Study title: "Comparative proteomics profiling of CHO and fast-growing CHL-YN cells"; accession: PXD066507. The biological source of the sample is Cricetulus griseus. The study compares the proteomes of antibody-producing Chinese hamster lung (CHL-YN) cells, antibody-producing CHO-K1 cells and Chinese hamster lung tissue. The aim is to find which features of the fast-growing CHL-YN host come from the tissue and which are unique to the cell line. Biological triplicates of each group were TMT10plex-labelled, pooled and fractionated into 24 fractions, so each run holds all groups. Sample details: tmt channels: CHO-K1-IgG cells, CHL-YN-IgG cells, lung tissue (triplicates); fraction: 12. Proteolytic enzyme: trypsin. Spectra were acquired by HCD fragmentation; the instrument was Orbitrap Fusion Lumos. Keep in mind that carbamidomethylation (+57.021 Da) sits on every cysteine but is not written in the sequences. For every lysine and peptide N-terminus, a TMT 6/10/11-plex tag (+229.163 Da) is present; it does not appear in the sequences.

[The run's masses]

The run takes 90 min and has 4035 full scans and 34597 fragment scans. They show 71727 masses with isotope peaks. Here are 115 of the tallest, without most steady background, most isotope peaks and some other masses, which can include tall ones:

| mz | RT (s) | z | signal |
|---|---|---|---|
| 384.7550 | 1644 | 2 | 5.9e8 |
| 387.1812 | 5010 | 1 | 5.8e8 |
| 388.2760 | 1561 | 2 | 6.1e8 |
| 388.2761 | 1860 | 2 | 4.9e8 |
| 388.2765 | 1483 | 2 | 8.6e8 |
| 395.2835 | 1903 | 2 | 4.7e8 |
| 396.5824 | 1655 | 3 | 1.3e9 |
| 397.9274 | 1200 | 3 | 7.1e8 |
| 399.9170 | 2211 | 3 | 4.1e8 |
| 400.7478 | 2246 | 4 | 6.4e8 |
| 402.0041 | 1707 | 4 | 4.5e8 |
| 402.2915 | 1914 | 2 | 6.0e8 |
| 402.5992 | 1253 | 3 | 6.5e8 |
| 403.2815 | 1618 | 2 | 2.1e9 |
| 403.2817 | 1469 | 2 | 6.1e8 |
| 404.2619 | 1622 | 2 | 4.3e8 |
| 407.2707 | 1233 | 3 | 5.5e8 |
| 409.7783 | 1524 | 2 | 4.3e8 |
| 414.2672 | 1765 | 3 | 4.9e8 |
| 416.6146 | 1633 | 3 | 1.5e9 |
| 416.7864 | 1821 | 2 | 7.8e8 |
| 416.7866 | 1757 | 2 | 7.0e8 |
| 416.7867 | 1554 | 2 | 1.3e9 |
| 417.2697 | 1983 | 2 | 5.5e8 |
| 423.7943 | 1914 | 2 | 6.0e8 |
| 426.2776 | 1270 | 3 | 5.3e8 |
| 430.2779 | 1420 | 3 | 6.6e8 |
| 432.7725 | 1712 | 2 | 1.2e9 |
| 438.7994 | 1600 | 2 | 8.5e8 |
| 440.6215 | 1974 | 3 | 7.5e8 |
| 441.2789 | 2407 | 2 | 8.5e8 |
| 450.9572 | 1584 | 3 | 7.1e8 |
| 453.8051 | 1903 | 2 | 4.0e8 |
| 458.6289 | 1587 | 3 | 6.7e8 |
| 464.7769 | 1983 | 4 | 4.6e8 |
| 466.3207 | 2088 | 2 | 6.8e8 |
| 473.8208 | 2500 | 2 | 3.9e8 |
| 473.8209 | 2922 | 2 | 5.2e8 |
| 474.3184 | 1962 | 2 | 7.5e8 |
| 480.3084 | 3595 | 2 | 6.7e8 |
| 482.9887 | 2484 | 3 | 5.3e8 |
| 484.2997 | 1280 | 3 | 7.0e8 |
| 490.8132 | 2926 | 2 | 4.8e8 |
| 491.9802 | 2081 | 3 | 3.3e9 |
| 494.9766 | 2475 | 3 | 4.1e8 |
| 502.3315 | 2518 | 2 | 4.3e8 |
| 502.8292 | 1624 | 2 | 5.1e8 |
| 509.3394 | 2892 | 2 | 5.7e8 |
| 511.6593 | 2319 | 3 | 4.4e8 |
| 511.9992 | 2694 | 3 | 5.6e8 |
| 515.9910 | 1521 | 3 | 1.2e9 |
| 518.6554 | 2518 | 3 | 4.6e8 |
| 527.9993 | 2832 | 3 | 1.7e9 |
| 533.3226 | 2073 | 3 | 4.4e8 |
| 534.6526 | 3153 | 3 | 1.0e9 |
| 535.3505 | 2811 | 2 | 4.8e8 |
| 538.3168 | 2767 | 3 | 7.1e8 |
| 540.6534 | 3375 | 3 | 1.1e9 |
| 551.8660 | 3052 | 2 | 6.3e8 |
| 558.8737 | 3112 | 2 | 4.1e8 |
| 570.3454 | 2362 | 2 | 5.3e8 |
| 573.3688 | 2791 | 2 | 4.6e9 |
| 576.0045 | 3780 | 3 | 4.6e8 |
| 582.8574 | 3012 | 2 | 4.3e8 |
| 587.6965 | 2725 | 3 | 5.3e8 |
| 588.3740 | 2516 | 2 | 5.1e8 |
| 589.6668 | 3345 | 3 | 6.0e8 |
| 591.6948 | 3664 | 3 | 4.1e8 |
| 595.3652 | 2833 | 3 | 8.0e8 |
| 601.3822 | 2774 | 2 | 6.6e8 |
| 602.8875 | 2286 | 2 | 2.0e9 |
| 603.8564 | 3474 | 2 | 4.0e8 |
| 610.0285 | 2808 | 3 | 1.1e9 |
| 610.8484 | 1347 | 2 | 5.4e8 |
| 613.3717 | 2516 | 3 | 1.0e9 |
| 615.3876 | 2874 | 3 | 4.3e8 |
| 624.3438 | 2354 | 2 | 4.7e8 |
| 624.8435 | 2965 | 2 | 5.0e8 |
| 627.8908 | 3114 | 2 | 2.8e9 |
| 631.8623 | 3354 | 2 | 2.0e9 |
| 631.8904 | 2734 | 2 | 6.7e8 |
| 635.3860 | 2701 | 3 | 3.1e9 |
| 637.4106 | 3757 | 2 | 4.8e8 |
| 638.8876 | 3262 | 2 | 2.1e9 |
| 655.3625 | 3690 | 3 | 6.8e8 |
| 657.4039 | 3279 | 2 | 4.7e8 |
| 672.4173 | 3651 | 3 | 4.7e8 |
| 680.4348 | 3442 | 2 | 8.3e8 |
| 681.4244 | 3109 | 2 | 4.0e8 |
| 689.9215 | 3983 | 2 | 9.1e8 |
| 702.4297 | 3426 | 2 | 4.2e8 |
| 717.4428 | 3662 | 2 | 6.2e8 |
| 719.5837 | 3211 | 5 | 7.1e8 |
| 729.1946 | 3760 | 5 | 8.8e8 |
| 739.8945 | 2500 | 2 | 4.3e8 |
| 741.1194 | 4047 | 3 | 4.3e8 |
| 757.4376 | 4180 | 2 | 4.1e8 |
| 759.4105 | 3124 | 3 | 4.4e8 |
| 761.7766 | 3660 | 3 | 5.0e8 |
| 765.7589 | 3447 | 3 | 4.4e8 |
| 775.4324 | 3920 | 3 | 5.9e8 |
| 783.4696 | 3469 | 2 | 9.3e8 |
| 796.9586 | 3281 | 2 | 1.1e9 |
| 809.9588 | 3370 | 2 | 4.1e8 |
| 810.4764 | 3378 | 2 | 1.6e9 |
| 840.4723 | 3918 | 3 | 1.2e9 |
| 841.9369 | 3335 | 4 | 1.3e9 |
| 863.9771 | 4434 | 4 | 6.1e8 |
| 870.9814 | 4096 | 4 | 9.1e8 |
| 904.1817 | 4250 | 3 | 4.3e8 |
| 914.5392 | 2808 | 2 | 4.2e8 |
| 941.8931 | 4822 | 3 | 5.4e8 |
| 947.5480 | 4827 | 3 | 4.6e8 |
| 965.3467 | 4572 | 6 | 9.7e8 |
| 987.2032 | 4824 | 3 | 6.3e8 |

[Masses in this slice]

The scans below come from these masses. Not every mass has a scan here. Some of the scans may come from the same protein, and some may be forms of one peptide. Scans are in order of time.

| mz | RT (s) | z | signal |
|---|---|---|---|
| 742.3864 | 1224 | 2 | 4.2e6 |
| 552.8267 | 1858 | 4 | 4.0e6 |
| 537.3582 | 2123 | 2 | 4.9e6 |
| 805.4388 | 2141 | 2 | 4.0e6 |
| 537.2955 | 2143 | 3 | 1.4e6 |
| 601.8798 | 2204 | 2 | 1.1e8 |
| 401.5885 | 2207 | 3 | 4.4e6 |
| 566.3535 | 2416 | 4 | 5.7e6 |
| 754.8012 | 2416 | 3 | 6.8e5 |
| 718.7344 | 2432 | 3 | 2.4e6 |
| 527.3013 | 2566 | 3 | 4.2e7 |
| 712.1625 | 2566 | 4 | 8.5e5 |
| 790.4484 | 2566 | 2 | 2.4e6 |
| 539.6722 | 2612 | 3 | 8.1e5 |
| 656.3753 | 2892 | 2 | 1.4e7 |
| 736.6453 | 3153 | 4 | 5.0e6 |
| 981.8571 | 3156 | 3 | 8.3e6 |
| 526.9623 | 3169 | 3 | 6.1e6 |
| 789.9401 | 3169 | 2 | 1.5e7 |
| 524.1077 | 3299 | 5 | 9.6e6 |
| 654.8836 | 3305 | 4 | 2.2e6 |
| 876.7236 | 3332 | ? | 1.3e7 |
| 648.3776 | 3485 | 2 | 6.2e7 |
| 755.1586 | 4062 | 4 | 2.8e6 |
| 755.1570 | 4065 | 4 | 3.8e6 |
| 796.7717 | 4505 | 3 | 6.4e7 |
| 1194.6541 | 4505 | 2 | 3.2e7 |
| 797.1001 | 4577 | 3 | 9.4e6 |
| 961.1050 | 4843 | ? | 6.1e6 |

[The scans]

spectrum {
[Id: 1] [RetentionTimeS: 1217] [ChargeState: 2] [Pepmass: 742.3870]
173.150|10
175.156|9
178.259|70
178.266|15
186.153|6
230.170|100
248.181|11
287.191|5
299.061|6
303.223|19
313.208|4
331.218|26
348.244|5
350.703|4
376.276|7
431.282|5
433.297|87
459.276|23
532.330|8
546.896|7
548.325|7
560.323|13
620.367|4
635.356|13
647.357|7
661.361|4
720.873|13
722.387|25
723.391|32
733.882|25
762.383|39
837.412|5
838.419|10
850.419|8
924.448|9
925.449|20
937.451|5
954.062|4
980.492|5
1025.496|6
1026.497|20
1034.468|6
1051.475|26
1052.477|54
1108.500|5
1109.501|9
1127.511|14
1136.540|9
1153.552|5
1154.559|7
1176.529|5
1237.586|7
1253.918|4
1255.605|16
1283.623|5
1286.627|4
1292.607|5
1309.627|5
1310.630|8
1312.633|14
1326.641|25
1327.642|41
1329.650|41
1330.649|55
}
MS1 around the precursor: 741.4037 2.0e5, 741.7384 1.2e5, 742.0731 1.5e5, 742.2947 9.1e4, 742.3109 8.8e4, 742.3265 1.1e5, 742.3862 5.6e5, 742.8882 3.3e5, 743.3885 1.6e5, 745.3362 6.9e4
Match: TQTSDSSDGK
Certainty: 0.99
Could also be: nothing close
Assigned peaks:
- 230.170: tag ion
- 303.223: a1
- 331.218: b1
- 376.276: y1
- 431.282: a2
- 433.297: y2
- 459.276: b2
- 532.330: a3
- 548.325: y3
- 560.323: b3
- 635.356: y4
- 647.357: b4
- 722.387: y5
- 762.383: b5
- 837.412: y6
- 924.448: y7
- 1025.496: y8
- 1051.475: b8
- 1108.500: b9
- 1153.552: y9
- 1154.559: y9 13C

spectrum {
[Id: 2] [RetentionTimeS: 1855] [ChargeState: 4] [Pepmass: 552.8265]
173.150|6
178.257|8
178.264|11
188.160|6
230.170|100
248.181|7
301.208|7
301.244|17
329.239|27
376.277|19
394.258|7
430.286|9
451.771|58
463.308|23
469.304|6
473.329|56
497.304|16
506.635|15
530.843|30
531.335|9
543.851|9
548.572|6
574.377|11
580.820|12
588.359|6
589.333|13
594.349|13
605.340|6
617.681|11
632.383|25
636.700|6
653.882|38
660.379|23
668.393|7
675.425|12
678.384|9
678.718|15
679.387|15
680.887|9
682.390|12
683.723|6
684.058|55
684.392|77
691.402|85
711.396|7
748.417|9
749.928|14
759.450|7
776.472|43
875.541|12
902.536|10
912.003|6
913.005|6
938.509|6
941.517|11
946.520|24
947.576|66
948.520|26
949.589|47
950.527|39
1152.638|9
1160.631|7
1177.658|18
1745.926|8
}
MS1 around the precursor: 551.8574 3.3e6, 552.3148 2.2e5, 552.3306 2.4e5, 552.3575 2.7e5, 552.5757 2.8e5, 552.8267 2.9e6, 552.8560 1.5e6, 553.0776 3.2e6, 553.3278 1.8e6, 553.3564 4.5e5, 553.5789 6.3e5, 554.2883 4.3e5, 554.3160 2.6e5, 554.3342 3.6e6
Match: AKEDSGNKPMSK
Certainty: 0.99
Could also be: nothing close
Assigned peaks:
- 230.170: tag ion
- 301.208: b1
- 376.277: y1
- 394.258: b3++
- 451.771: b4++
- 463.308: y2
- 506.635: b8+++
- 548.572: precursor-NH3++++
- 580.820: b7++
- 594.349: y3
- 636.700: y11+++
- 653.882: y8++
- 691.402: y4
- 711.396: y9++
- 759.450: b8++
- 902.536: b4
- 1160.631: b7

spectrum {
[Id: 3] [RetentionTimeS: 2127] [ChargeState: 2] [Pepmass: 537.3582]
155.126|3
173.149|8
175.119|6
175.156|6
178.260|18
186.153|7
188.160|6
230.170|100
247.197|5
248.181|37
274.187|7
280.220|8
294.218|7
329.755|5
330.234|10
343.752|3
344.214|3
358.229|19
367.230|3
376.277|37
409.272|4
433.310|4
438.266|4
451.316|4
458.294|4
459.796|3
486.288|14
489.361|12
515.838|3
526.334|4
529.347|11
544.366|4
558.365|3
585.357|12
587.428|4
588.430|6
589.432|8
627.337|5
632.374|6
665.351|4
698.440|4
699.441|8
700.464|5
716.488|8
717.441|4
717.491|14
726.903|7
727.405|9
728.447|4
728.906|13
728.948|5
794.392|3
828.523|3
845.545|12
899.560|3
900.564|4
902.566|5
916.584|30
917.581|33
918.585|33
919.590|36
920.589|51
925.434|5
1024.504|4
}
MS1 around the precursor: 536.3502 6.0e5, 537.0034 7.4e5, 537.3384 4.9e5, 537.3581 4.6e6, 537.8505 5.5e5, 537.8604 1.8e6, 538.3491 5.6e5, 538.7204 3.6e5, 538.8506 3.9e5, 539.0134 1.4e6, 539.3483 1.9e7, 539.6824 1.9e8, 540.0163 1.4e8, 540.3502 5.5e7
Match: GAAGVLK
Certainty: 0.90
Could also be: nothing close
Assigned peaks:
- 230.170: tag ion
- 330.234: a2
- 358.229: b2
- 376.277: y1
- 458.294: a4
- 486.288: b4
- 489.361: y2
- 585.357: b5
- 588.430: y3
- 698.440: b6
- 716.488: y5

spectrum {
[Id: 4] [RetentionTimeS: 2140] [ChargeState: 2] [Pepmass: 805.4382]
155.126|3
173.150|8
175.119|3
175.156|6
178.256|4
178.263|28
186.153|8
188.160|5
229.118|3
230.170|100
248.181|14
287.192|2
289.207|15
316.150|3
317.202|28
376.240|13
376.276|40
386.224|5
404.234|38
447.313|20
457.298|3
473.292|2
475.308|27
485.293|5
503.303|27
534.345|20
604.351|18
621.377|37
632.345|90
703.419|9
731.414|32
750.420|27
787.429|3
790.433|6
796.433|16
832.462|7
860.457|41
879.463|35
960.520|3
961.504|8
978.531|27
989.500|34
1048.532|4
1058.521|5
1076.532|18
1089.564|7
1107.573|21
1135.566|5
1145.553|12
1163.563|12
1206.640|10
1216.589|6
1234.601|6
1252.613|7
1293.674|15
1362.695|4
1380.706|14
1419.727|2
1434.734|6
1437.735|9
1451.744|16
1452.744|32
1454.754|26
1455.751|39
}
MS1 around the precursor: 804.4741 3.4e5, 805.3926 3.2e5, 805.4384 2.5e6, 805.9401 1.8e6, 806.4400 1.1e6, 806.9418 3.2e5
Match: SSVEVEESSAK
Certainty: 0.99
Could also be: nothing close
Assigned peaks:
- 229.118: int(VE)
- 230.170: tag ion
- 289.207: a1
- 316.150: int(SVE)
- 317.202: b1
- 376.240: a2
- 376.276: y1
- 386.224: b2-H2O
- 404.234: b2
- 447.313: y2
- 475.308: a3
- 485.293: b3-H2O
- 503.303: b3
- 534.345: y3
- 604.351: y4-NH3
- 621.377: y4
- 632.345: b4
- 703.419: a5
- 731.414: b5
- 750.420: y5
- 796.433: precursor-H2O++
- 832.462: a6
- 860.457: b6
- 879.463: y6
- 960.520: y7-H2O
- 961.504: y7-NH3
- 978.531: y7
- 989.500: b7
- 1048.532: a8
- 1058.521: b8-H2O
- 1076.532: b8
- 1089.564: y8-H2O
- 1107.573: y8
- 1135.566: a9
- 1145.553: b9-H2O
- 1163.563: b9
- 1206.640: y9
- 1216.589: b10-H2O
- 1234.601: b10
- 1293.674: y10

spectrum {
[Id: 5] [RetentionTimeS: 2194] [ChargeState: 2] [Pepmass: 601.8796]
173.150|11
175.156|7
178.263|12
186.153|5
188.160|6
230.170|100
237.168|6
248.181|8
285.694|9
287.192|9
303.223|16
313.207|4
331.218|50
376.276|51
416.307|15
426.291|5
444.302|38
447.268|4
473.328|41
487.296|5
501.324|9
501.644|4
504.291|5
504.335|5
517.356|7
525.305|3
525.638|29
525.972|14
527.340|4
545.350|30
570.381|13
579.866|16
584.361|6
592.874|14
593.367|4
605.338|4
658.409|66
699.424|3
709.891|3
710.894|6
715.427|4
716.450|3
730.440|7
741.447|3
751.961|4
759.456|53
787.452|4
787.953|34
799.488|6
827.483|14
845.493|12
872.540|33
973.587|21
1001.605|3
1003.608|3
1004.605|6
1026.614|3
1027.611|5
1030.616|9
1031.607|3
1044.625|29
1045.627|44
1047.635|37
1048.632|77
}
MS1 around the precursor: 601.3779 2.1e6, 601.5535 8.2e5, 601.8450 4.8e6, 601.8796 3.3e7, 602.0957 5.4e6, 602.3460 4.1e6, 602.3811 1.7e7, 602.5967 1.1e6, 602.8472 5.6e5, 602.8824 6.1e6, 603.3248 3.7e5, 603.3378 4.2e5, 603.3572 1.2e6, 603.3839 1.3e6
Match: TLTGPQK
Certainty: 0.99
Could also be: nothing close
Assigned peaks:
- 230.170: tag ion
- 303.223: a1
- 331.218: b1
- 376.276: y1
- 416.307: a2
- 426.291: b2-H2O
- 444.302: b2
- 504.335: y2
- 517.356: a3
- 527.340: b3-H2O
- 545.350: b3
- 584.361: b4-H2O
- 592.874: precursor-H2O++
- 593.367: precursor-NH3++
- 658.409: y4
- 699.424: b5
- 741.447: y5-H2O
- 759.456: y5
- 799.488: a6
- 827.483: b6
- 872.540: y6

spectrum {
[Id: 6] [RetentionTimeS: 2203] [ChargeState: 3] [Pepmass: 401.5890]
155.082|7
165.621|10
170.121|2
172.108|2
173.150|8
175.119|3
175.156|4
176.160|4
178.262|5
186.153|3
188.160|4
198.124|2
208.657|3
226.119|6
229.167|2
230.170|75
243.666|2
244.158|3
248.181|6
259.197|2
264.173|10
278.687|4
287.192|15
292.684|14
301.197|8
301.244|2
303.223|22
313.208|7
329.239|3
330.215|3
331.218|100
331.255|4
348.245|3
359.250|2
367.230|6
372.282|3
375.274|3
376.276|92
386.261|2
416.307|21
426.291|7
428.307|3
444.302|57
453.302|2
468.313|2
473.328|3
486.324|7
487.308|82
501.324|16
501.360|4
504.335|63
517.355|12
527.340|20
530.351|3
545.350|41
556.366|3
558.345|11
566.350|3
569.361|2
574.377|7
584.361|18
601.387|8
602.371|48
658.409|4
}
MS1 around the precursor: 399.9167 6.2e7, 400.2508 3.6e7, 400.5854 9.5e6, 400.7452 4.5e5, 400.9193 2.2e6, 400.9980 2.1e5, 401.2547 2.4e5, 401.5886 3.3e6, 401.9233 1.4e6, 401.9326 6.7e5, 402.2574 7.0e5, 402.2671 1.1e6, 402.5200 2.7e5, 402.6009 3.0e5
The same neutral mass as scan 5, at another charge and at about the same time. Recurring here: scan 5's b1, b2, b3, y1, y2 and y4.
Match: TLTGPQK
Certainty: 0.95
Could also be: nothing close
Assigned peaks:
- 155.082: int(GP)
- 198.124: int(PQ-CO)
- 226.119: int(PQ)
- 230.170: tag ion
- 244.158: y2-NH3++
- 292.684: y3-NH3++
- 301.197: y3++
- 303.223: a1
- 331.218: b1
- 359.250: y1-NH3
- 376.276: y1
- 416.307: a2
- 426.291: b2-H2O
- 444.302: b2
- 486.324: y2-H2O
- 487.308: y2-NH3
- 504.335: y2
- 517.355: a3
- 527.340: b3-H2O
- 545.350: b3
- 574.377: a4
- 584.361: b4-H2O
- 601.387: y3
- 602.371: b4
- 658.409: y4

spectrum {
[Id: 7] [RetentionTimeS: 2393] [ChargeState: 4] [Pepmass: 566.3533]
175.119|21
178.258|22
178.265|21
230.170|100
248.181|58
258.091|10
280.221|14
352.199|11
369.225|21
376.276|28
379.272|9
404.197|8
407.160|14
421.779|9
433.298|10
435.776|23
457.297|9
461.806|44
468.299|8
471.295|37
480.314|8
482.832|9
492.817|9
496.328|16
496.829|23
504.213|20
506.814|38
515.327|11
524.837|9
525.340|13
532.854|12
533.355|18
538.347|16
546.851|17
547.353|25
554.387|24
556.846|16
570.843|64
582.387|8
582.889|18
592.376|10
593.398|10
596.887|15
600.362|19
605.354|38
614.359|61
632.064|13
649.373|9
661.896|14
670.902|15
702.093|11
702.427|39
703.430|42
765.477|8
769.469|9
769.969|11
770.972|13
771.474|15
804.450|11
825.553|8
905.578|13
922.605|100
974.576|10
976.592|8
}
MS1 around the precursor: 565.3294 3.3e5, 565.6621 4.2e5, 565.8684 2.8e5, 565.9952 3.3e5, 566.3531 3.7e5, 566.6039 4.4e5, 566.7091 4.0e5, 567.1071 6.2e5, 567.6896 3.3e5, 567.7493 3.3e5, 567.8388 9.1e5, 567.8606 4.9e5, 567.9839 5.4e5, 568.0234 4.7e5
Match: KGPEAAQSIPVKPPR
Certainty: 0.99
Could also be: nothing close
Assigned peaks:
- 175.119: y1
- 230.170: tag ion
- 352.199: y3-NH3
- 369.225: y3
- 435.776: b4++
- 461.806: y6++
- 471.295: b5++
- 506.814: b6++
- 554.387: int(PVK)
- 570.843: b7++
- 605.354: b8-H2O++
- 614.359: b8++
- 632.064: b12+++
- 661.896: b9-H2O++
- 670.902: b9++
- 825.553: y5
- 905.578: y6-NH3
- 922.605: y6

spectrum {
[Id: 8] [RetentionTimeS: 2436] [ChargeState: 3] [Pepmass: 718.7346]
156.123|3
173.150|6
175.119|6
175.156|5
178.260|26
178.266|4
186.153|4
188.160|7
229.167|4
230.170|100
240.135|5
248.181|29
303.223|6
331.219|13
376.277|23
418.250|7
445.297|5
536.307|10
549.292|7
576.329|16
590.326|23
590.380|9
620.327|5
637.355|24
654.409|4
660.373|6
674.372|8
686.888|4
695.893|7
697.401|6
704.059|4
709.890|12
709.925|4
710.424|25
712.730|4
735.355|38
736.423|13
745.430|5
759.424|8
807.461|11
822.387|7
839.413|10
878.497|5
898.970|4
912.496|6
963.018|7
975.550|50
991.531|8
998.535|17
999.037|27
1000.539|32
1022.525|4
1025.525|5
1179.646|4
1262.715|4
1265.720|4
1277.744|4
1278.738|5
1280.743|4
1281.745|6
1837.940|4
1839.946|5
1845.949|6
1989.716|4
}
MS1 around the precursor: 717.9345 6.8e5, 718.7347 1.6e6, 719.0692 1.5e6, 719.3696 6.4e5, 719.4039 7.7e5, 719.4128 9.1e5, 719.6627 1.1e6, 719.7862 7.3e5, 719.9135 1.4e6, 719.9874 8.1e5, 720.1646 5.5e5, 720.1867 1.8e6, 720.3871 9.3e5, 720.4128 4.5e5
Match: TSMADSKPAAVTCK
Certainty: 0.99
Could also be: nothing close
Assigned peaks:
- 230.170: tag ion
- 240.135: int(PAA)
- 303.223: a1
- 331.219: b1
- 376.277: y1
- 418.250: b2
- 445.297: int(SK)
- 536.307: y2
- 549.292: b3
- 590.326: b7++
- 620.327: b4
- 637.355: y3
- 674.372: b9++
- 709.890: b10++
- 710.424: y9++
- 712.730: precursor-H2O+++
- 735.355: b5
- 736.423: y4
- 759.424: b11++
- 807.461: y5
- 822.387: b6
- 878.497: y6
- 912.496: y13++
- 975.550: y7
- 1179.646: b7

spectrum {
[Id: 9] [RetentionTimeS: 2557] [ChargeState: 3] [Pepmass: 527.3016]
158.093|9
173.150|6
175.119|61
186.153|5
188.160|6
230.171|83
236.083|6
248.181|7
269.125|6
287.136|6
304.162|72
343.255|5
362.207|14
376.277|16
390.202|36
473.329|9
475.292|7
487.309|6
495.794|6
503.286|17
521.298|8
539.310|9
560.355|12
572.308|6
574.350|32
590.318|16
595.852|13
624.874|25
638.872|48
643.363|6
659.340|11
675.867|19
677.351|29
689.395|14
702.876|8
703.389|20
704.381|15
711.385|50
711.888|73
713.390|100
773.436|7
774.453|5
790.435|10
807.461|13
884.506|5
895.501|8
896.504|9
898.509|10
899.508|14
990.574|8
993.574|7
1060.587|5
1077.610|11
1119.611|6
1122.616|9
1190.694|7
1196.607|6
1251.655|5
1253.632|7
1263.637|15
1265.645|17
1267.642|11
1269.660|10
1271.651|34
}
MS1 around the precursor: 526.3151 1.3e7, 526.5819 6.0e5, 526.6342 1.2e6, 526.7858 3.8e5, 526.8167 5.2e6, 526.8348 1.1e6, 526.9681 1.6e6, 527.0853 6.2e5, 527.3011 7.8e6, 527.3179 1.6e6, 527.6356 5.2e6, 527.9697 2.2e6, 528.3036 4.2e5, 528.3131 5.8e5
Match: CLSSLKEER
Certainty: 0.99
Could also be: nothing close
Assigned peaks:
- 158.093: y1-NH3
- 175.119: y1
- 230.171: tag ion
- 287.136: y2-NH3
- 304.162: y2
- 362.207: a1
- 390.202: b1
- 475.292: a2
- 487.309: int(KE)
- 495.794: y6++
- 503.286: b2
- 521.298: precursor-H2O+++
- 539.310: y7++
- 572.308: b3-H2O
- 574.350: b6++
- 590.318: b3
- 595.852: y8++
- 638.872: b7++
- 659.340: b4-H2O
- 677.351: b4
- 703.389: b8++
- 773.436: y4-NH3
- 790.435: b5
- 990.574: y6
- 1060.587: y7-NH3
- 1077.610: y7
- 1190.694: y8

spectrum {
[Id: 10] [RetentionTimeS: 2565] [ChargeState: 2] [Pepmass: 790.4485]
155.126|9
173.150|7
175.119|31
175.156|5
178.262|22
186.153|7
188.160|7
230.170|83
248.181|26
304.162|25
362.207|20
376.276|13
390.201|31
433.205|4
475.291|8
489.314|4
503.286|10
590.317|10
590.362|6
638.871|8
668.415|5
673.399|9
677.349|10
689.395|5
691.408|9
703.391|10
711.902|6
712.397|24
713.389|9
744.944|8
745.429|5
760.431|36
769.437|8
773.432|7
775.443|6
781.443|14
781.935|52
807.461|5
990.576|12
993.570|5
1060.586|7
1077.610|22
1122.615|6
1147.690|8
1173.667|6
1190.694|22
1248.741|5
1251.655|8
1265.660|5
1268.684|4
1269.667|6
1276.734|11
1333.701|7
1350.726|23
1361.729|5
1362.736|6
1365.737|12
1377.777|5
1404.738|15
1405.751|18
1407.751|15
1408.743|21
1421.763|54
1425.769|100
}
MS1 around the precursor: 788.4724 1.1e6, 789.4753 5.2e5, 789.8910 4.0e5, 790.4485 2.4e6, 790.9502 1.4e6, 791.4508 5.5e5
The same neutral mass as scan 9, in a different charge state and at about the same time. Shared peaks include scan 9's b4, b7++, b8++, y1, y2, y6, y7 and y8.
Match: CLSSLKEER
Certainty: 0.99
Could also be: nothing close
Assigned peaks:
- 175.119: y1
- 230.170: tag ion
- 304.162: y2
- 362.207: a1
- 390.201: b1
- 433.205: y3
- 475.291: a2
- 503.286: b2
- 590.317: b3
- 638.871: b7++
- 677.349: b4
- 703.391: b8++
- 773.432: y4-NH3
- 781.443: precursor-H2O++
- 781.935: precursor-NH3++
- 990.576: y6
- 1060.586: y7-NH3
- 1077.610: y7
- 1147.690: b6
- 1173.667: y8-NH3
- 1190.694: y8
- 1248.741: a7
- 1276.734: b7

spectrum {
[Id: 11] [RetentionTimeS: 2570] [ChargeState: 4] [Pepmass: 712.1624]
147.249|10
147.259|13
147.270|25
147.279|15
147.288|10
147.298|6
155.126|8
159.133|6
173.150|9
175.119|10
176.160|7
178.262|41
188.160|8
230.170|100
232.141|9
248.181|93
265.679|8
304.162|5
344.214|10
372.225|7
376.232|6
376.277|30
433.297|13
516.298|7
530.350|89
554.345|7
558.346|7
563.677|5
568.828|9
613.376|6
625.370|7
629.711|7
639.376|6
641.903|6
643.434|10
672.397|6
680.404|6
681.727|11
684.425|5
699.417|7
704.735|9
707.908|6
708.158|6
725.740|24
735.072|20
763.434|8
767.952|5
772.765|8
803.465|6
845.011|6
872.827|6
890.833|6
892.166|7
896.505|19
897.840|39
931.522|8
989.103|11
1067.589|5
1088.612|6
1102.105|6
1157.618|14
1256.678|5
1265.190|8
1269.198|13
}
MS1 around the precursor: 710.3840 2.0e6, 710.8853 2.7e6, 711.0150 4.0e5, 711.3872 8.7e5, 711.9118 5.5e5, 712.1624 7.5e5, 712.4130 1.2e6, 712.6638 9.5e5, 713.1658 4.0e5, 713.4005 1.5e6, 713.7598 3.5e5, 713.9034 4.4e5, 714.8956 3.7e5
Match: NATIKEESKPEQCLPGK
Certainty: 0.99
Could also be: nothing close
Assigned peaks:
- 230.170: tag ion
- 265.679: y3++
- 344.214: b1
- 376.277: y1
- 433.297: y2
- 516.298: b3
- 530.350: y3
- 558.346: b6++
- 563.677: b9+++
- 643.434: y4
- 681.727: b12+++
- 707.908: precursor-NH3++++
- 708.158: precursor-NH3++++ 13C
- 735.072: b13+++
- 772.765: b14+++
- 803.465: y5
- 845.011: b9++
- 931.522: y6
- 1102.105: b13++
- 1157.618: y8

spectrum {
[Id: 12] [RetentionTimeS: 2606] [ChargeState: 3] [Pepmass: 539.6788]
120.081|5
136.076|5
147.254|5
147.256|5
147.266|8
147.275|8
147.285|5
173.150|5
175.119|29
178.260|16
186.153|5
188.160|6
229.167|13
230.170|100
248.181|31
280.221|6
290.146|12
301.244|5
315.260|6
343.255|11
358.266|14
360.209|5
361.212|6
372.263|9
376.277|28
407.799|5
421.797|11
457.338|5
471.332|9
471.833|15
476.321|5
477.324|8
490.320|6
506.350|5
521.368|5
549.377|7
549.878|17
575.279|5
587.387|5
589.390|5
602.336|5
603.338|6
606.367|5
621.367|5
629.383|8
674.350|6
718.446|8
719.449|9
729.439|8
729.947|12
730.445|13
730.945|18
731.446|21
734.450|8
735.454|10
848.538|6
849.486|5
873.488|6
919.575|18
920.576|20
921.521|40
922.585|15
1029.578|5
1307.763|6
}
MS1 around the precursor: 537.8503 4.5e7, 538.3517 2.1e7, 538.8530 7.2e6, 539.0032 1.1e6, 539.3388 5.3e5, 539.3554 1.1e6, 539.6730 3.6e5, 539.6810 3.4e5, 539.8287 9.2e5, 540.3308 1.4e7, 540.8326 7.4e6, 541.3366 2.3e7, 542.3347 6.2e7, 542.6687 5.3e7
Match: VDETPLKK
Certainty: 0.25
Could also be: anything else [0.75]
Assigned peaks:
- 230.170: tag ion
- 301.244: a1
- 358.266: y1-H2O
- 376.277: y1
- 587.387: y6++
- 621.367: b7++
- 674.350: b4

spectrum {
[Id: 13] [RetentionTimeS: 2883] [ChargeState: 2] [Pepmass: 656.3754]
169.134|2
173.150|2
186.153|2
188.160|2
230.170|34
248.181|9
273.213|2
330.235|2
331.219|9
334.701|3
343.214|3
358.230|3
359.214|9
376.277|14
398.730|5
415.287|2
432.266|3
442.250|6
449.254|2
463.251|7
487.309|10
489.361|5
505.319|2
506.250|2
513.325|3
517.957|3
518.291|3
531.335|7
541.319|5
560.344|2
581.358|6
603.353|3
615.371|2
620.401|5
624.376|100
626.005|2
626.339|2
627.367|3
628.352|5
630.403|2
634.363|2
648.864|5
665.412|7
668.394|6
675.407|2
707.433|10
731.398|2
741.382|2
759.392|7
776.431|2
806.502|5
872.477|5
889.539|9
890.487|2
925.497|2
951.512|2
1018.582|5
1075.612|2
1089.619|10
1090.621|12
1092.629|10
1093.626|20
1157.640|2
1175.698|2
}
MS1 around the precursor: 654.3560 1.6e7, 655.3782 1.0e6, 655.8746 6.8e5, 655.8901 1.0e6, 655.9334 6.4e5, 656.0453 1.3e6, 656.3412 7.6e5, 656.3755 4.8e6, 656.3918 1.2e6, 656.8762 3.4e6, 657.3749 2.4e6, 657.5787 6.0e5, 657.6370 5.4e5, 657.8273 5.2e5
Match: EM(ox)VSMLK
Certainty: 0.90
Could also be: nothing close
Assigned peaks:
- 230.170: tag ion
- 331.219: a1
- 359.214: b1
- 376.277: y1
- 442.250: b2-CH4SO
- 489.361: y2
- 506.250: b2
- 541.319: b3-CH4SO
- 620.401: y3
- 624.376: precursor-CH4SO++
- 628.352: b4-CH4SO
- 707.433: y4
- 759.392: b5-CH4SO
- 806.502: y5
- 872.477: b6-CH4SO
- 889.539: y6-CH4SO
Probable second peptide in the scan: TTVHQEPDGKPASSPVILASQPIQKEEK, 6+, precursor 656.05. Ions: b2 432.266, y2 505.319, b3 531.335, y3 634.363, b4 668.394, b6 925.497

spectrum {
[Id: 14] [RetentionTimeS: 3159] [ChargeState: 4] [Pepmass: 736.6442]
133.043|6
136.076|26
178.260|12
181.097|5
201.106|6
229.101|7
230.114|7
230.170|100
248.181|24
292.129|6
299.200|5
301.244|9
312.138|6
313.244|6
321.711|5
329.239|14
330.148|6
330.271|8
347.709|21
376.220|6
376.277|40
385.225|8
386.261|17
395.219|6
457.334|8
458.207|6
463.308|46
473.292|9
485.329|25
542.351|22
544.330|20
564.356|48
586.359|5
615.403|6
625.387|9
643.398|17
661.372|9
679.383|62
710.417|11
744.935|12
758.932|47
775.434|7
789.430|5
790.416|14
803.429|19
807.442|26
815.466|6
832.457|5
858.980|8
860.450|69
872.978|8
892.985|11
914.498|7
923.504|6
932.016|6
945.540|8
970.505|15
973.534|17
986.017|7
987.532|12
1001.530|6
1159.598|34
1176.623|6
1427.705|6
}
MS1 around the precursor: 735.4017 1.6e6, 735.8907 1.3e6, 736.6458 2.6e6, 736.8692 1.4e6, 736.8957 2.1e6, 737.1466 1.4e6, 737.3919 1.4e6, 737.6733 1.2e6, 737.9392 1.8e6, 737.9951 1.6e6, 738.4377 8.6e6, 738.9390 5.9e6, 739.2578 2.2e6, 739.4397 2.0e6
Match: VGVGTCGIADKPMTQYQDTSK
Certainty: 0.99
Could also be: nothing close
Assigned peaks:
- 133.043: Imm-C(cam)
- 136.076: Imm-Y
- 201.106: int(PM-CO)
- 229.101: int(PM)
- 230.114: int(TQ)
- 230.170: tag ion
- 292.129: int(QY)
- 301.244: a1
- 312.138: int(PMT-H2O)
- 329.239: b1
- 330.148: int(PMT)
- 376.277: y1
- 386.261: b2
- 395.219: y5-H2O++
- 457.334: a3
- 458.207: int(PMTQ)
- 463.308: y2
- 473.292: int(DK)
- 485.329: b3
- 542.351: b4
- 544.330: int(ADK)
- 564.356: y3
- 586.359: int(KPM)
- 615.403: a5
- 625.387: b5-H2O
- 643.398: b5
- 661.372: y4-H2O
- 679.383: y4
- 758.932: b11++
- 775.434: a6
- 789.430: y5-H2O
- 790.416: y5-NH3
- 803.429: b6
- 807.442: y5
- 832.457: a7
- 860.450: b7
- 872.978: b13++
- 892.985: y11++
- 914.498: b14-H2O++
- 923.504: b14++
- 945.540: a8
- 970.505: y6
- 973.534: b8
- 986.017: y13++
- 987.532: b15++
- 1159.598: b10
- 1427.705: y10

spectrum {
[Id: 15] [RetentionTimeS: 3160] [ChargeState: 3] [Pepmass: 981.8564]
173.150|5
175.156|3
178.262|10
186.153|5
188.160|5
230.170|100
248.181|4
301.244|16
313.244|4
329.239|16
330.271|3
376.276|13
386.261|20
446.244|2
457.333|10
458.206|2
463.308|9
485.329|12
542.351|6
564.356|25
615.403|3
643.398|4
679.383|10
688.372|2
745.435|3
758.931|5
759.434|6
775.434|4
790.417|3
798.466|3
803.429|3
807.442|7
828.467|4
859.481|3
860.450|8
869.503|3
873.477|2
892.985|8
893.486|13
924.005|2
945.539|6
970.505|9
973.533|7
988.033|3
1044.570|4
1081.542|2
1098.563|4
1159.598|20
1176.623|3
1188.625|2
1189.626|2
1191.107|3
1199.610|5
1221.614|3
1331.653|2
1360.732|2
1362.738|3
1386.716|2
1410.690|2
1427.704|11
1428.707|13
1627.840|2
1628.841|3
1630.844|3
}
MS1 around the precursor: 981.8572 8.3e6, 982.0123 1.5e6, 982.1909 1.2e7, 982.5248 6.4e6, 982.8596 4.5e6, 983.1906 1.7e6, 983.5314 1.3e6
The same neutral mass as scan 14, in a different charge state and at about the same time. The peaks in common include scan 14's y1, y2, y3, y4, y5, y6, y10 and y11++.
Match: VGVGTCGIADKPMTQYQDTSK
Certainty: 0.99
Could also be: nothing close
Assigned peaks:
- 230.170: tag ion
- 301.244: a1
- 329.239: b1
- 376.276: y1
- 386.261: b2
- 457.333: a3
- 458.206: int(PMTQ)
- 463.308: y2
- 485.329: b3
- 542.351: b4
- 564.356: y3
- 615.403: a5
- 643.398: b5
- 679.383: y4
- 758.931: b11++
- 759.434: b11++ 13C
- 775.434: a6
- 790.417: y5-NH3
- 803.429: b6
- 807.442: y5
- 860.450: b7
- 892.985: y11++
- 893.486: y11++ 13C
- 945.539: a8
- 970.505: y6
- 973.533: b8
- 1044.570: b9
- 1081.542: y7-NH3
- 1098.563: y7
- 1159.598: b10
- 1199.610: y8
- 1221.614: y18-NH3++
- 1410.690: y10-NH3
- 1427.704: y10
- 1428.707: y10 13C

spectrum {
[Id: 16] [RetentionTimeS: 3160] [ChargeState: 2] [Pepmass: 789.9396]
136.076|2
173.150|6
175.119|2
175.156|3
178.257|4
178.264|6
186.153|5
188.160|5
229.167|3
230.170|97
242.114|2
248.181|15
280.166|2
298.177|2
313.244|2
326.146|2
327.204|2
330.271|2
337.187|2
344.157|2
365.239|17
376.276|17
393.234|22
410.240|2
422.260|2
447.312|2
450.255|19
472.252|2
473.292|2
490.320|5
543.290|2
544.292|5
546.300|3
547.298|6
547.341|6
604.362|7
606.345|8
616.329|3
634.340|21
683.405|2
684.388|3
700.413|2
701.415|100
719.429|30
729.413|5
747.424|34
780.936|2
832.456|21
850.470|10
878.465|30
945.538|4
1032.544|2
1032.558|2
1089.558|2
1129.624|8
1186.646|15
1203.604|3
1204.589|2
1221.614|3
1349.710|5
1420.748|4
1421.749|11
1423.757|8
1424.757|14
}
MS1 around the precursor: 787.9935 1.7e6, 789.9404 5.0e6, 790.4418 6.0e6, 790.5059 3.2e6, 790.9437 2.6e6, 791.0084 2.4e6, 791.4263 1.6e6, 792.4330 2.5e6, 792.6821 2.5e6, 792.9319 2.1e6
Match: YGPSLMPGGNK
Certainty: 0.99
Could also be: nothing close
Assigned peaks:
- 136.076: Imm-Y
- 230.170: tag ion
- 242.114: int(GPS)
- 280.166: int(PSL-H2O)
- 298.177: int(PSL)
- 326.146: int(PGGN)
- 365.239: a1
- 376.276: y1
- 393.234: b1
- 422.260: a2
- 450.255: b2
- 473.292: y2-NH3
- 490.320: y2
- 547.341: y3
- 604.362: y4
- 606.345: a4
- 616.329: b4-H2O
- 634.340: b4
- 684.388: y5-NH3
- 701.415: y5
- 719.429: a5
- 729.413: b5-H2O
- 747.424: b5
- 780.936: precursor-H2O++
- 832.456: y6
- 850.470: a6
- 878.465: b6
- 945.538: y7
- 1032.544: b8
- 1089.558: b9
- 1129.624: y9
- 1186.646: y10
- 1203.604: b10

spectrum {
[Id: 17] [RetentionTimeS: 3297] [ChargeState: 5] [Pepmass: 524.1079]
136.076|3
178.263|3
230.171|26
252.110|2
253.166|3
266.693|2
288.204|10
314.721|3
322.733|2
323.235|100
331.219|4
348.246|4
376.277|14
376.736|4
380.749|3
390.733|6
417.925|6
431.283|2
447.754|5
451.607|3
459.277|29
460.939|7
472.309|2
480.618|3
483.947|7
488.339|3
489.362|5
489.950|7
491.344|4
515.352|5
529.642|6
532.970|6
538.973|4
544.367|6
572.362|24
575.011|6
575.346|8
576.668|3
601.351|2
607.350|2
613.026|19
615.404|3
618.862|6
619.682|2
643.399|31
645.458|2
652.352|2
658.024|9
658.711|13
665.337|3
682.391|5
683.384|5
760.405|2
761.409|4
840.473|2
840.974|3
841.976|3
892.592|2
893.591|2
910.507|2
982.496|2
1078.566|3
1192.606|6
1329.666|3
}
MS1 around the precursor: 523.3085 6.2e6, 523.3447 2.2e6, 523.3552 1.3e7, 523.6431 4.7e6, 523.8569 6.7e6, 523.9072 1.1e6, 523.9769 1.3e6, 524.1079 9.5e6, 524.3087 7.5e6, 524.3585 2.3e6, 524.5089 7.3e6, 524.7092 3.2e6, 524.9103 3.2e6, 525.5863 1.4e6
Match: TQLAHNKESFLEDIRK
Certainty: 0.99
Could also be: nothing close
Assigned peaks:
- 230.171: tag ion
- 252.110: int(HN)
- 266.693: y2++
- 314.721: y3-NH3++
- 323.235: y3++
- 331.219: b1
- 376.277: y1
- 380.749: y4++
- 390.733: b5++
- 417.925: b7+++
- 431.283: a2
- 447.754: b6++
- 459.277: b2
- 460.939: b8+++
- 472.309: int(NK)
- 489.950: b9+++
- 515.352: y2-NH3
- 538.973: b10+++
- 544.367: a3
- 572.362: b3
- 575.011: y10+++
- 575.346: y7++
- 576.668: b11+++
- 601.351: int(NKE)
- 613.026: y11+++
- 615.404: a4
- 618.862: y8++
- 619.682: b12+++
- 643.399: b4
- 645.458: y3
- 658.024: b13+++
- 658.711: y12+++
- 682.391: y13+++
- 683.384: y9++

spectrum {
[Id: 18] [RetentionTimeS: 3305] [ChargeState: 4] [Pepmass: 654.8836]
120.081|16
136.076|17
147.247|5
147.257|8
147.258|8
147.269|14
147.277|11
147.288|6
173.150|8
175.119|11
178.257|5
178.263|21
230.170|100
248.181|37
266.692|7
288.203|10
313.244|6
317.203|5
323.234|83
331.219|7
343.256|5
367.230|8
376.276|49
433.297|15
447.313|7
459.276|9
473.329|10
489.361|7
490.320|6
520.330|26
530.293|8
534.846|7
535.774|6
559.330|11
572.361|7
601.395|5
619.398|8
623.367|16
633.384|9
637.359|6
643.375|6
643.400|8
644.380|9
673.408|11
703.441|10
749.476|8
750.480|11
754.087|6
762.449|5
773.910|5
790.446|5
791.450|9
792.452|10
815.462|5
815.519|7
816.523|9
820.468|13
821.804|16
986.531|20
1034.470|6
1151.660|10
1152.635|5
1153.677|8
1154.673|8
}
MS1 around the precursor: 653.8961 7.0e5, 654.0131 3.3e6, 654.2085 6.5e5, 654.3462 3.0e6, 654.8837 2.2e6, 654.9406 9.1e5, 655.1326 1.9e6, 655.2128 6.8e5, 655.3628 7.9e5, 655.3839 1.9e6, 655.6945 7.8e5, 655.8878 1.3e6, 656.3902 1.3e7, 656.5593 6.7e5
Same neutral mass as scan 17, at another charge and at about the same time. Recurring here: that scan's b1, b2, b3, b4, y1, y2++ and y3++.
Match: TQLAHNKESFLEDIRK
Certainty: 0.90
Could also be: nothing close
Assigned peaks:
- 120.081: Imm-F
- 230.170: tag ion
- 266.692: y2++
- 323.234: y3++
- 331.219: b1
- 376.276: y1
- 459.276: b2
- 572.361: b3
- 643.400: b4
- 762.449: b5-H2O
- 986.531: b13++

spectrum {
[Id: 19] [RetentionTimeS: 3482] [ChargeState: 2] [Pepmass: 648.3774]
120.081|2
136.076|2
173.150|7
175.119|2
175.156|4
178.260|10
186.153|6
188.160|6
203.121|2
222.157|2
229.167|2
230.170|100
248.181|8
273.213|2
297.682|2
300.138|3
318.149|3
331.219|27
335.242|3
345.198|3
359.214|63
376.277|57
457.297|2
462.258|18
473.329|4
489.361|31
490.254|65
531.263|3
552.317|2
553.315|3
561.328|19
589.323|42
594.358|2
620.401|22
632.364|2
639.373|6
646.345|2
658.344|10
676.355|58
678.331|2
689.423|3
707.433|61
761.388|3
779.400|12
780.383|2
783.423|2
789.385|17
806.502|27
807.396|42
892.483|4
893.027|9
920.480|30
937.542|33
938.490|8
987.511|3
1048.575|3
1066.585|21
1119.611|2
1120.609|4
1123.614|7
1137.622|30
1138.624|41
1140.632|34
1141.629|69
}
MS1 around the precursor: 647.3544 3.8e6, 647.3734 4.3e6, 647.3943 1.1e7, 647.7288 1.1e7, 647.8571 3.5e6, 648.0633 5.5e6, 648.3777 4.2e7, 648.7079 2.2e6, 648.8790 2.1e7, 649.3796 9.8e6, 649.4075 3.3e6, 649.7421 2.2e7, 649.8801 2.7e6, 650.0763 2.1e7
Relative to scan 13, this peptide measures about 16.00 Da lighter. The peaks in common include scan 13's b1, y1, y2, y3, y4 and y5. Moved by the same mass: that scan's b2 to 490.254.
Match: EMVSMLK
Certainty: 0.99
Could also be: nothing close
Assigned peaks:
- 230.170: tag ion
- 300.138: int(MVS-H2O)
- 318.149: int(MVS)
- 331.219: a1
- 359.214: b1
- 376.277: y1
- 462.258: a2
- 489.361: y2
- 490.254: b2
- 561.328: a3
- 589.323: b3
- 620.401: y3
- 639.373: precursor-H2O++
- 658.344: b4-H2O
- 676.355: b4
- 689.423: y4-H2O
- 707.433: y4
- 779.400: a5
- 789.385: b5-H2O
- 806.502: y5
- 807.396: b5
- 892.483: a6
- 920.480: b6
- 937.542: y6

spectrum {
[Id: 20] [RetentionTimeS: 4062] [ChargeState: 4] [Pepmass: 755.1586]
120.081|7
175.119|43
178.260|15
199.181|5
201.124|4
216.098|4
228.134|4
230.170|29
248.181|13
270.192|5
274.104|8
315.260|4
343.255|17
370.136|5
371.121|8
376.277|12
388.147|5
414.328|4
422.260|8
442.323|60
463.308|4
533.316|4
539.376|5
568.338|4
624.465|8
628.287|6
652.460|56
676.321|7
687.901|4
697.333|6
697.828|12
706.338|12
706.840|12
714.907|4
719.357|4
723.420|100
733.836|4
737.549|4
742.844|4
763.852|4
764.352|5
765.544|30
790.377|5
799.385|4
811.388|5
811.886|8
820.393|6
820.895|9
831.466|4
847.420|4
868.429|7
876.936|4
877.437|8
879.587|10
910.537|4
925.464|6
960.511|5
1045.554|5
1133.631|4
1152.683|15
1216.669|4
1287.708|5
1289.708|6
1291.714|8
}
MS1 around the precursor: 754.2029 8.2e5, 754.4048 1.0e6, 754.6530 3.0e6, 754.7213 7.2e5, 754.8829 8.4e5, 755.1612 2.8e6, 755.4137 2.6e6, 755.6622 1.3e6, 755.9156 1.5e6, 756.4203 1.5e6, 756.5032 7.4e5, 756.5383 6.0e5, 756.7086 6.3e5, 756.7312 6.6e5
Match: LVPLLNTGDIIIDGGNSEYRDTTRR
Certainty: 0.99
Could also be: nothing close
Assigned peaks:
- 175.119: y1
- 216.098: int(NT)
- 228.134: int(LN)
- 230.170: tag ion
- 274.104: int(TGD)
- 315.260: a1
- 343.255: b1
- 388.147: int(NTGD)
- 414.328: a2
- 442.323: b2
- 533.316: y4
- 539.376: b3
- 624.465: a4
- 652.460: b4
- 697.333: y12-H2O++
- 697.828: y12-NH3++
- 706.338: y12++
- 706.840: y12++ 13C
- 737.549: a5
- 763.852: y13++
- 764.352: y13++ 13C
- 765.544: b5
- 811.388: y14-H2O++
- 811.886: y14-NH3++
- 820.393: y14++
- 820.895: y14++ 13C
- 868.429: y15-NH3++
- 876.936: y15++
- 877.437: y15++ 13C
- 879.587: b6
- 1152.683: b9

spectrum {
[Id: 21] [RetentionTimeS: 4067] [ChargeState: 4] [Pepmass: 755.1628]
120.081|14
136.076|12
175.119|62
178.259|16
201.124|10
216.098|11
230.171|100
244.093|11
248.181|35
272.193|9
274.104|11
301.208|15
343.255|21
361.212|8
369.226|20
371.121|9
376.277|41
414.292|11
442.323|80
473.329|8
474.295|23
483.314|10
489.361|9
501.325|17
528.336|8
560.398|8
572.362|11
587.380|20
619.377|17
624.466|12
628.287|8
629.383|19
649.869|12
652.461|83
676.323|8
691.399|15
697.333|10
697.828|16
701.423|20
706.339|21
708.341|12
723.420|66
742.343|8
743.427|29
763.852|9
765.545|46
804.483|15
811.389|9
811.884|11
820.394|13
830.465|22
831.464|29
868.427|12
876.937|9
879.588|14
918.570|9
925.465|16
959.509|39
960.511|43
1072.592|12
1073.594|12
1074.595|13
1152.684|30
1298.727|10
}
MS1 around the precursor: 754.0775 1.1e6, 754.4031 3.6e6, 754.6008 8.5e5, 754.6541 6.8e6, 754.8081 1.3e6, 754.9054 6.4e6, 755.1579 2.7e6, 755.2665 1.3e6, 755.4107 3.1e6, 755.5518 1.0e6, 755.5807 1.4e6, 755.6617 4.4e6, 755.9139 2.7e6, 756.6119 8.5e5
Same precursor as scan 20 and at about the same time. Shared peaks include that scan's b5, b6, b9, y1, y12++, y13++, y14++ and y15++.
Match: LVPLLNTGDIIIDGGNSEYRDTTRR
Certainty: 0.90
Could also be: nothing close
Assigned peaks:
- 136.076: Imm-Y
- 175.119: y1
- 230.171: tag ion
- 274.104: int(TGD)
- 343.255: b1
- 442.323: b2
- 624.466: a4
- 652.461: b4
- 697.333: y12-H2O++
- 697.828: y12-NH3++
- 706.339: y12++
- 763.852: y13++
- 765.545: b5
- 811.389: y14-H2O++
- 811.884: y14-NH3++
- 820.394: y14++
- 868.427: y15-NH3++
- 876.937: y15++
- 879.588: b6
- 1152.684: b9

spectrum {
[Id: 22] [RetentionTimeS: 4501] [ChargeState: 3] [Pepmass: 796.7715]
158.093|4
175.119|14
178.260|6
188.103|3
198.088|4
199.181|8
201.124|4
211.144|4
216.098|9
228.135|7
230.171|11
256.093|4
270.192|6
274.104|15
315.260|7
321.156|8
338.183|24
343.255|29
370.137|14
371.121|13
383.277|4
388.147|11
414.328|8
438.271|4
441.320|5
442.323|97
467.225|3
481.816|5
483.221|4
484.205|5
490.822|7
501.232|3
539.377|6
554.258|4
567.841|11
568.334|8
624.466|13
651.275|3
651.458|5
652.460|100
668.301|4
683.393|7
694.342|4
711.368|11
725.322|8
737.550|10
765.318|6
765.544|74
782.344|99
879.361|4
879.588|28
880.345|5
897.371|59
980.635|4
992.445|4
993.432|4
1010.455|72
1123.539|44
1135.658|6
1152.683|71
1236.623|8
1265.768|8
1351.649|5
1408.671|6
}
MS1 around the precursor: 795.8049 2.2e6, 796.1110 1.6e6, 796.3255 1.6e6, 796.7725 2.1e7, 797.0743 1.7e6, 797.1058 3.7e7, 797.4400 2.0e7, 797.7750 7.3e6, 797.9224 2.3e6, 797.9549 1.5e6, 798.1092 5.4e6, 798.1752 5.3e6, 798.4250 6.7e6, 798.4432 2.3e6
Compared with scan 20, the neutral mass is about 629.31 Da lighter. Recurring here: scan 20's b1, b2, b3, b4, b5, b6, b9 and y1.
Match: LVPLLNTGDIIIDGGNSEYR
Certainty: 0.99
Could also be: nothing close
Assigned peaks:
- 158.093: y1-NH3
- 175.119: y1
- 188.103: int(NT-CO)
- 198.088: int(NT-H2O)
- 211.144: int(PL)
- 216.098: int(NT)
- 228.135: int(LN)
- 230.171: tag ion
- 256.093: int(TGD-H2O)
- 274.104: int(TGD)
- 315.260: a1
- 321.156: y2-NH3
- 338.183: y2
- 343.255: b1
- 388.147: int(NTGD)
- 414.328: a2
- 438.271: int(PLLN)
- 442.323: b2
- 467.225: y3
- 539.377: b3
- 554.258: y4
- 624.466: a4
- 651.275: y5-NH3
- 652.460: b4
- 668.301: y5
- 725.322: y6
- 737.550: a5
- 765.318: y7-NH3
- 765.544: b5
- 782.344: y7
- 879.361: y8-H2O
- 879.588: b6
- 880.345: y8-NH3
- 897.371: y8
- 980.635: b7
- 992.445: y9-H2O
- 993.432: y9-NH3
- 1010.455: y9
- 1123.539: y10
- 1135.658: b9-NH3
- 1152.683: b9
- 1236.623: y11
- 1265.768: b10
- 1351.649: y12
- 1408.671: y13

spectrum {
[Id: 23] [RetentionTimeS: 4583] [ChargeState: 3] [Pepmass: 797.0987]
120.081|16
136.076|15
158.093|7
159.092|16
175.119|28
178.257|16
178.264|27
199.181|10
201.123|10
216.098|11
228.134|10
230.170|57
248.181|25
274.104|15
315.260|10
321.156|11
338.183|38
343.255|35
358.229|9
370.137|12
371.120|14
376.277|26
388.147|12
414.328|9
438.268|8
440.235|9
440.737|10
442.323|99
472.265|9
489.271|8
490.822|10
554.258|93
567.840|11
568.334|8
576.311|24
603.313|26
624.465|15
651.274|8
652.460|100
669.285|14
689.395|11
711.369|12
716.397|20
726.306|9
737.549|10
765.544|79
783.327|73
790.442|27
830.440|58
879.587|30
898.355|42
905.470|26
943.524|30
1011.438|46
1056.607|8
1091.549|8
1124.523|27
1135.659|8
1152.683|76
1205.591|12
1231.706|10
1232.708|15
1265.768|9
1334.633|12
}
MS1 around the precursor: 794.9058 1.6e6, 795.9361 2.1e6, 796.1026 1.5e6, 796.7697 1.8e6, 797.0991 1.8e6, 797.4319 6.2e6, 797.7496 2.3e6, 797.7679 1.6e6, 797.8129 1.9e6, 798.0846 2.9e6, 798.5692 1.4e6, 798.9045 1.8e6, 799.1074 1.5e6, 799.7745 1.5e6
Against scan 22, this peptide measures about 0.98 Da heavier. The peaks in common include scan 22's b4, b5, b6, b9, b10, y1, y2 and y4. Shifted by that mass: that scan's y5 to 669.285, y6 to 726.306, y7 to 783.327, y8 to 898.355, y9 to 1011.438.
Match: LVPLLNTGDIIIDGGN(deam)SEYR
Certainty: 0.99
Could also be: nothing close
Assigned peaks:
- 136.076: Imm-Y
- 158.093: y1-NH3
- 175.119: y1
- 216.098: int(NT)
- 228.134: int(LN)
- 230.170: tag ion
- 274.104: int(TGD)
- 315.260: a1
- 321.156: y2-NH3
- 338.183: y2
- 343.255: b1
- 388.147: int(NTGD)
- 414.328: a2
- 438.268: int(PLLN)
- 442.323: b2
- 554.258: y4
- 624.465: a4
- 651.274: y5-H2O
- 652.460: b4
- 669.285: y5
- 726.306: y6
- 737.549: a5
- 765.544: b5
- 783.327: y7
- 879.587: b6
- 898.355: y8
- 1011.438: y9
- 1124.523: y10
- 1135.659: b9-NH3
- 1152.683: b9
- 1265.768: b10
- 1334.633: y12-H2O

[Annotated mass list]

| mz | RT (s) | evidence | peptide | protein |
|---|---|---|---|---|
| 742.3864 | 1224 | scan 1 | TQTSDSSDGK | Biorientation of chromosomes in cell division protein 1 (A0A061IIC1) |
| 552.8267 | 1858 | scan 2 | AKEDSGNKPMSK | Smndc1 |
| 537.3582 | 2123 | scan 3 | GAAGVLK | Biorientation of chromosomes in cell division protein 1 (A0A061IIC1) |
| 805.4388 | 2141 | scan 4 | SSVEVEESSAK | Biorientation of chromosomes in cell division protein 1 (A0A061IIC1) |
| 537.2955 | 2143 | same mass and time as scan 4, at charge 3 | SSVEVEESSAK | Biorientation of chromosomes in cell division protein 1 (A0A061IIC1) |
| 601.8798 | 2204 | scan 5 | TLTGPQK | Pgd |
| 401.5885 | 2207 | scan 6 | TLTGPQK | Pgd |
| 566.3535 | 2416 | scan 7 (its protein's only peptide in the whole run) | KGPEAAQSIPVKPPR | Cavin3 (rests on one peptide) |
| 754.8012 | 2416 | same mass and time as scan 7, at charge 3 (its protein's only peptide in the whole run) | KGPEAAQSIPVKPPR | Cavin3 (rests on one peptide) |
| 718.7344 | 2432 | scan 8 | TSMADSKPAAVTCK | Biorientation of chromosomes in cell division protein 1 (A0A061IIC1) |
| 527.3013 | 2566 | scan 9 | CLSSLKEER | Pgd |
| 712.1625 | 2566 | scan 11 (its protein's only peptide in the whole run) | NATIKEESKPEQCLPGK | Lpin1 (rests on one peptide) |
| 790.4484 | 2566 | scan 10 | CLSSLKEER | Pgd |
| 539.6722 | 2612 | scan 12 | VDETPLKK (only a guess) | Biorientation of chromosomes in cell division protein 1 (A0A061IIC1), if the peptide is right |
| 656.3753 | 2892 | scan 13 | EM(ox)VSMLK | Pgd |
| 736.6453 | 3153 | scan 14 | VGVGTCGIADKPMTQYQDTSK | Smndc1 |
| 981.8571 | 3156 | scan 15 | VGVGTCGIADKPMTQYQDTSK | Smndc1 |
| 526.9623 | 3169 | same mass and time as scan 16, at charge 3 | YGPSLMPGGNK | Pgd |
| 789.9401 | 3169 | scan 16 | YGPSLMPGGNK | Pgd |
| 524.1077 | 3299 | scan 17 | TQLAHNKESFLEDIRK | Pgd |
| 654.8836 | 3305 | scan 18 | TQLAHNKESFLEDIRK | Pgd |
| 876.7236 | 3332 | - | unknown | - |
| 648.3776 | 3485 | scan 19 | EMVSMLK | Pgd |
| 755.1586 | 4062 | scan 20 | LVPLLNTGDIIIDGGNSEYRDTTRR | Pgd |
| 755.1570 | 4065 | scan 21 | LVPLLNTGDIIIDGGNSEYRDTTRR | Pgd |
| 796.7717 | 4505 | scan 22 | LVPLLNTGDIIIDGGNSEYR | Pgd |
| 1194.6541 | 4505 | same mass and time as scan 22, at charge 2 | LVPLLNTGDIIIDGGNSEYR | Pgd |
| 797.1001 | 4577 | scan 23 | LVPLLNTGDIIIDGGN(deam)SEYR | Pgd |
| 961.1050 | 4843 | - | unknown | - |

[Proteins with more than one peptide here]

- Scans 1, 3, 4 and 8: 4 peptides of Biorientation of chromosomes in cell division protein 1 (H671_1g2864, A0A061IIC1). These scans cover residues 466-475, 550-560, 1166-1172 and 1177-1190 of its 3067 residues. Scan 12 may belong here too.
- Scans 2, 14 and 15: 2 peptides of Survival of motor neuron-related-splicing factor 30 (Smndc1, G3ICI5). These scans cover residues 131-142 and 209-229 of its 238 residues.
- Scans 5, 6, 9, 10, 13, 16, 17, 18, 19, 20, 21, 22 and 23: 7 peptides of 6-phosphogluconate dehydrogenase, decarboxylating (Pgd, A0A8C2LHM0). These scans cover residues 60-66, 88-112, 137-147, 289-297 and 303-325 of its 483 residues.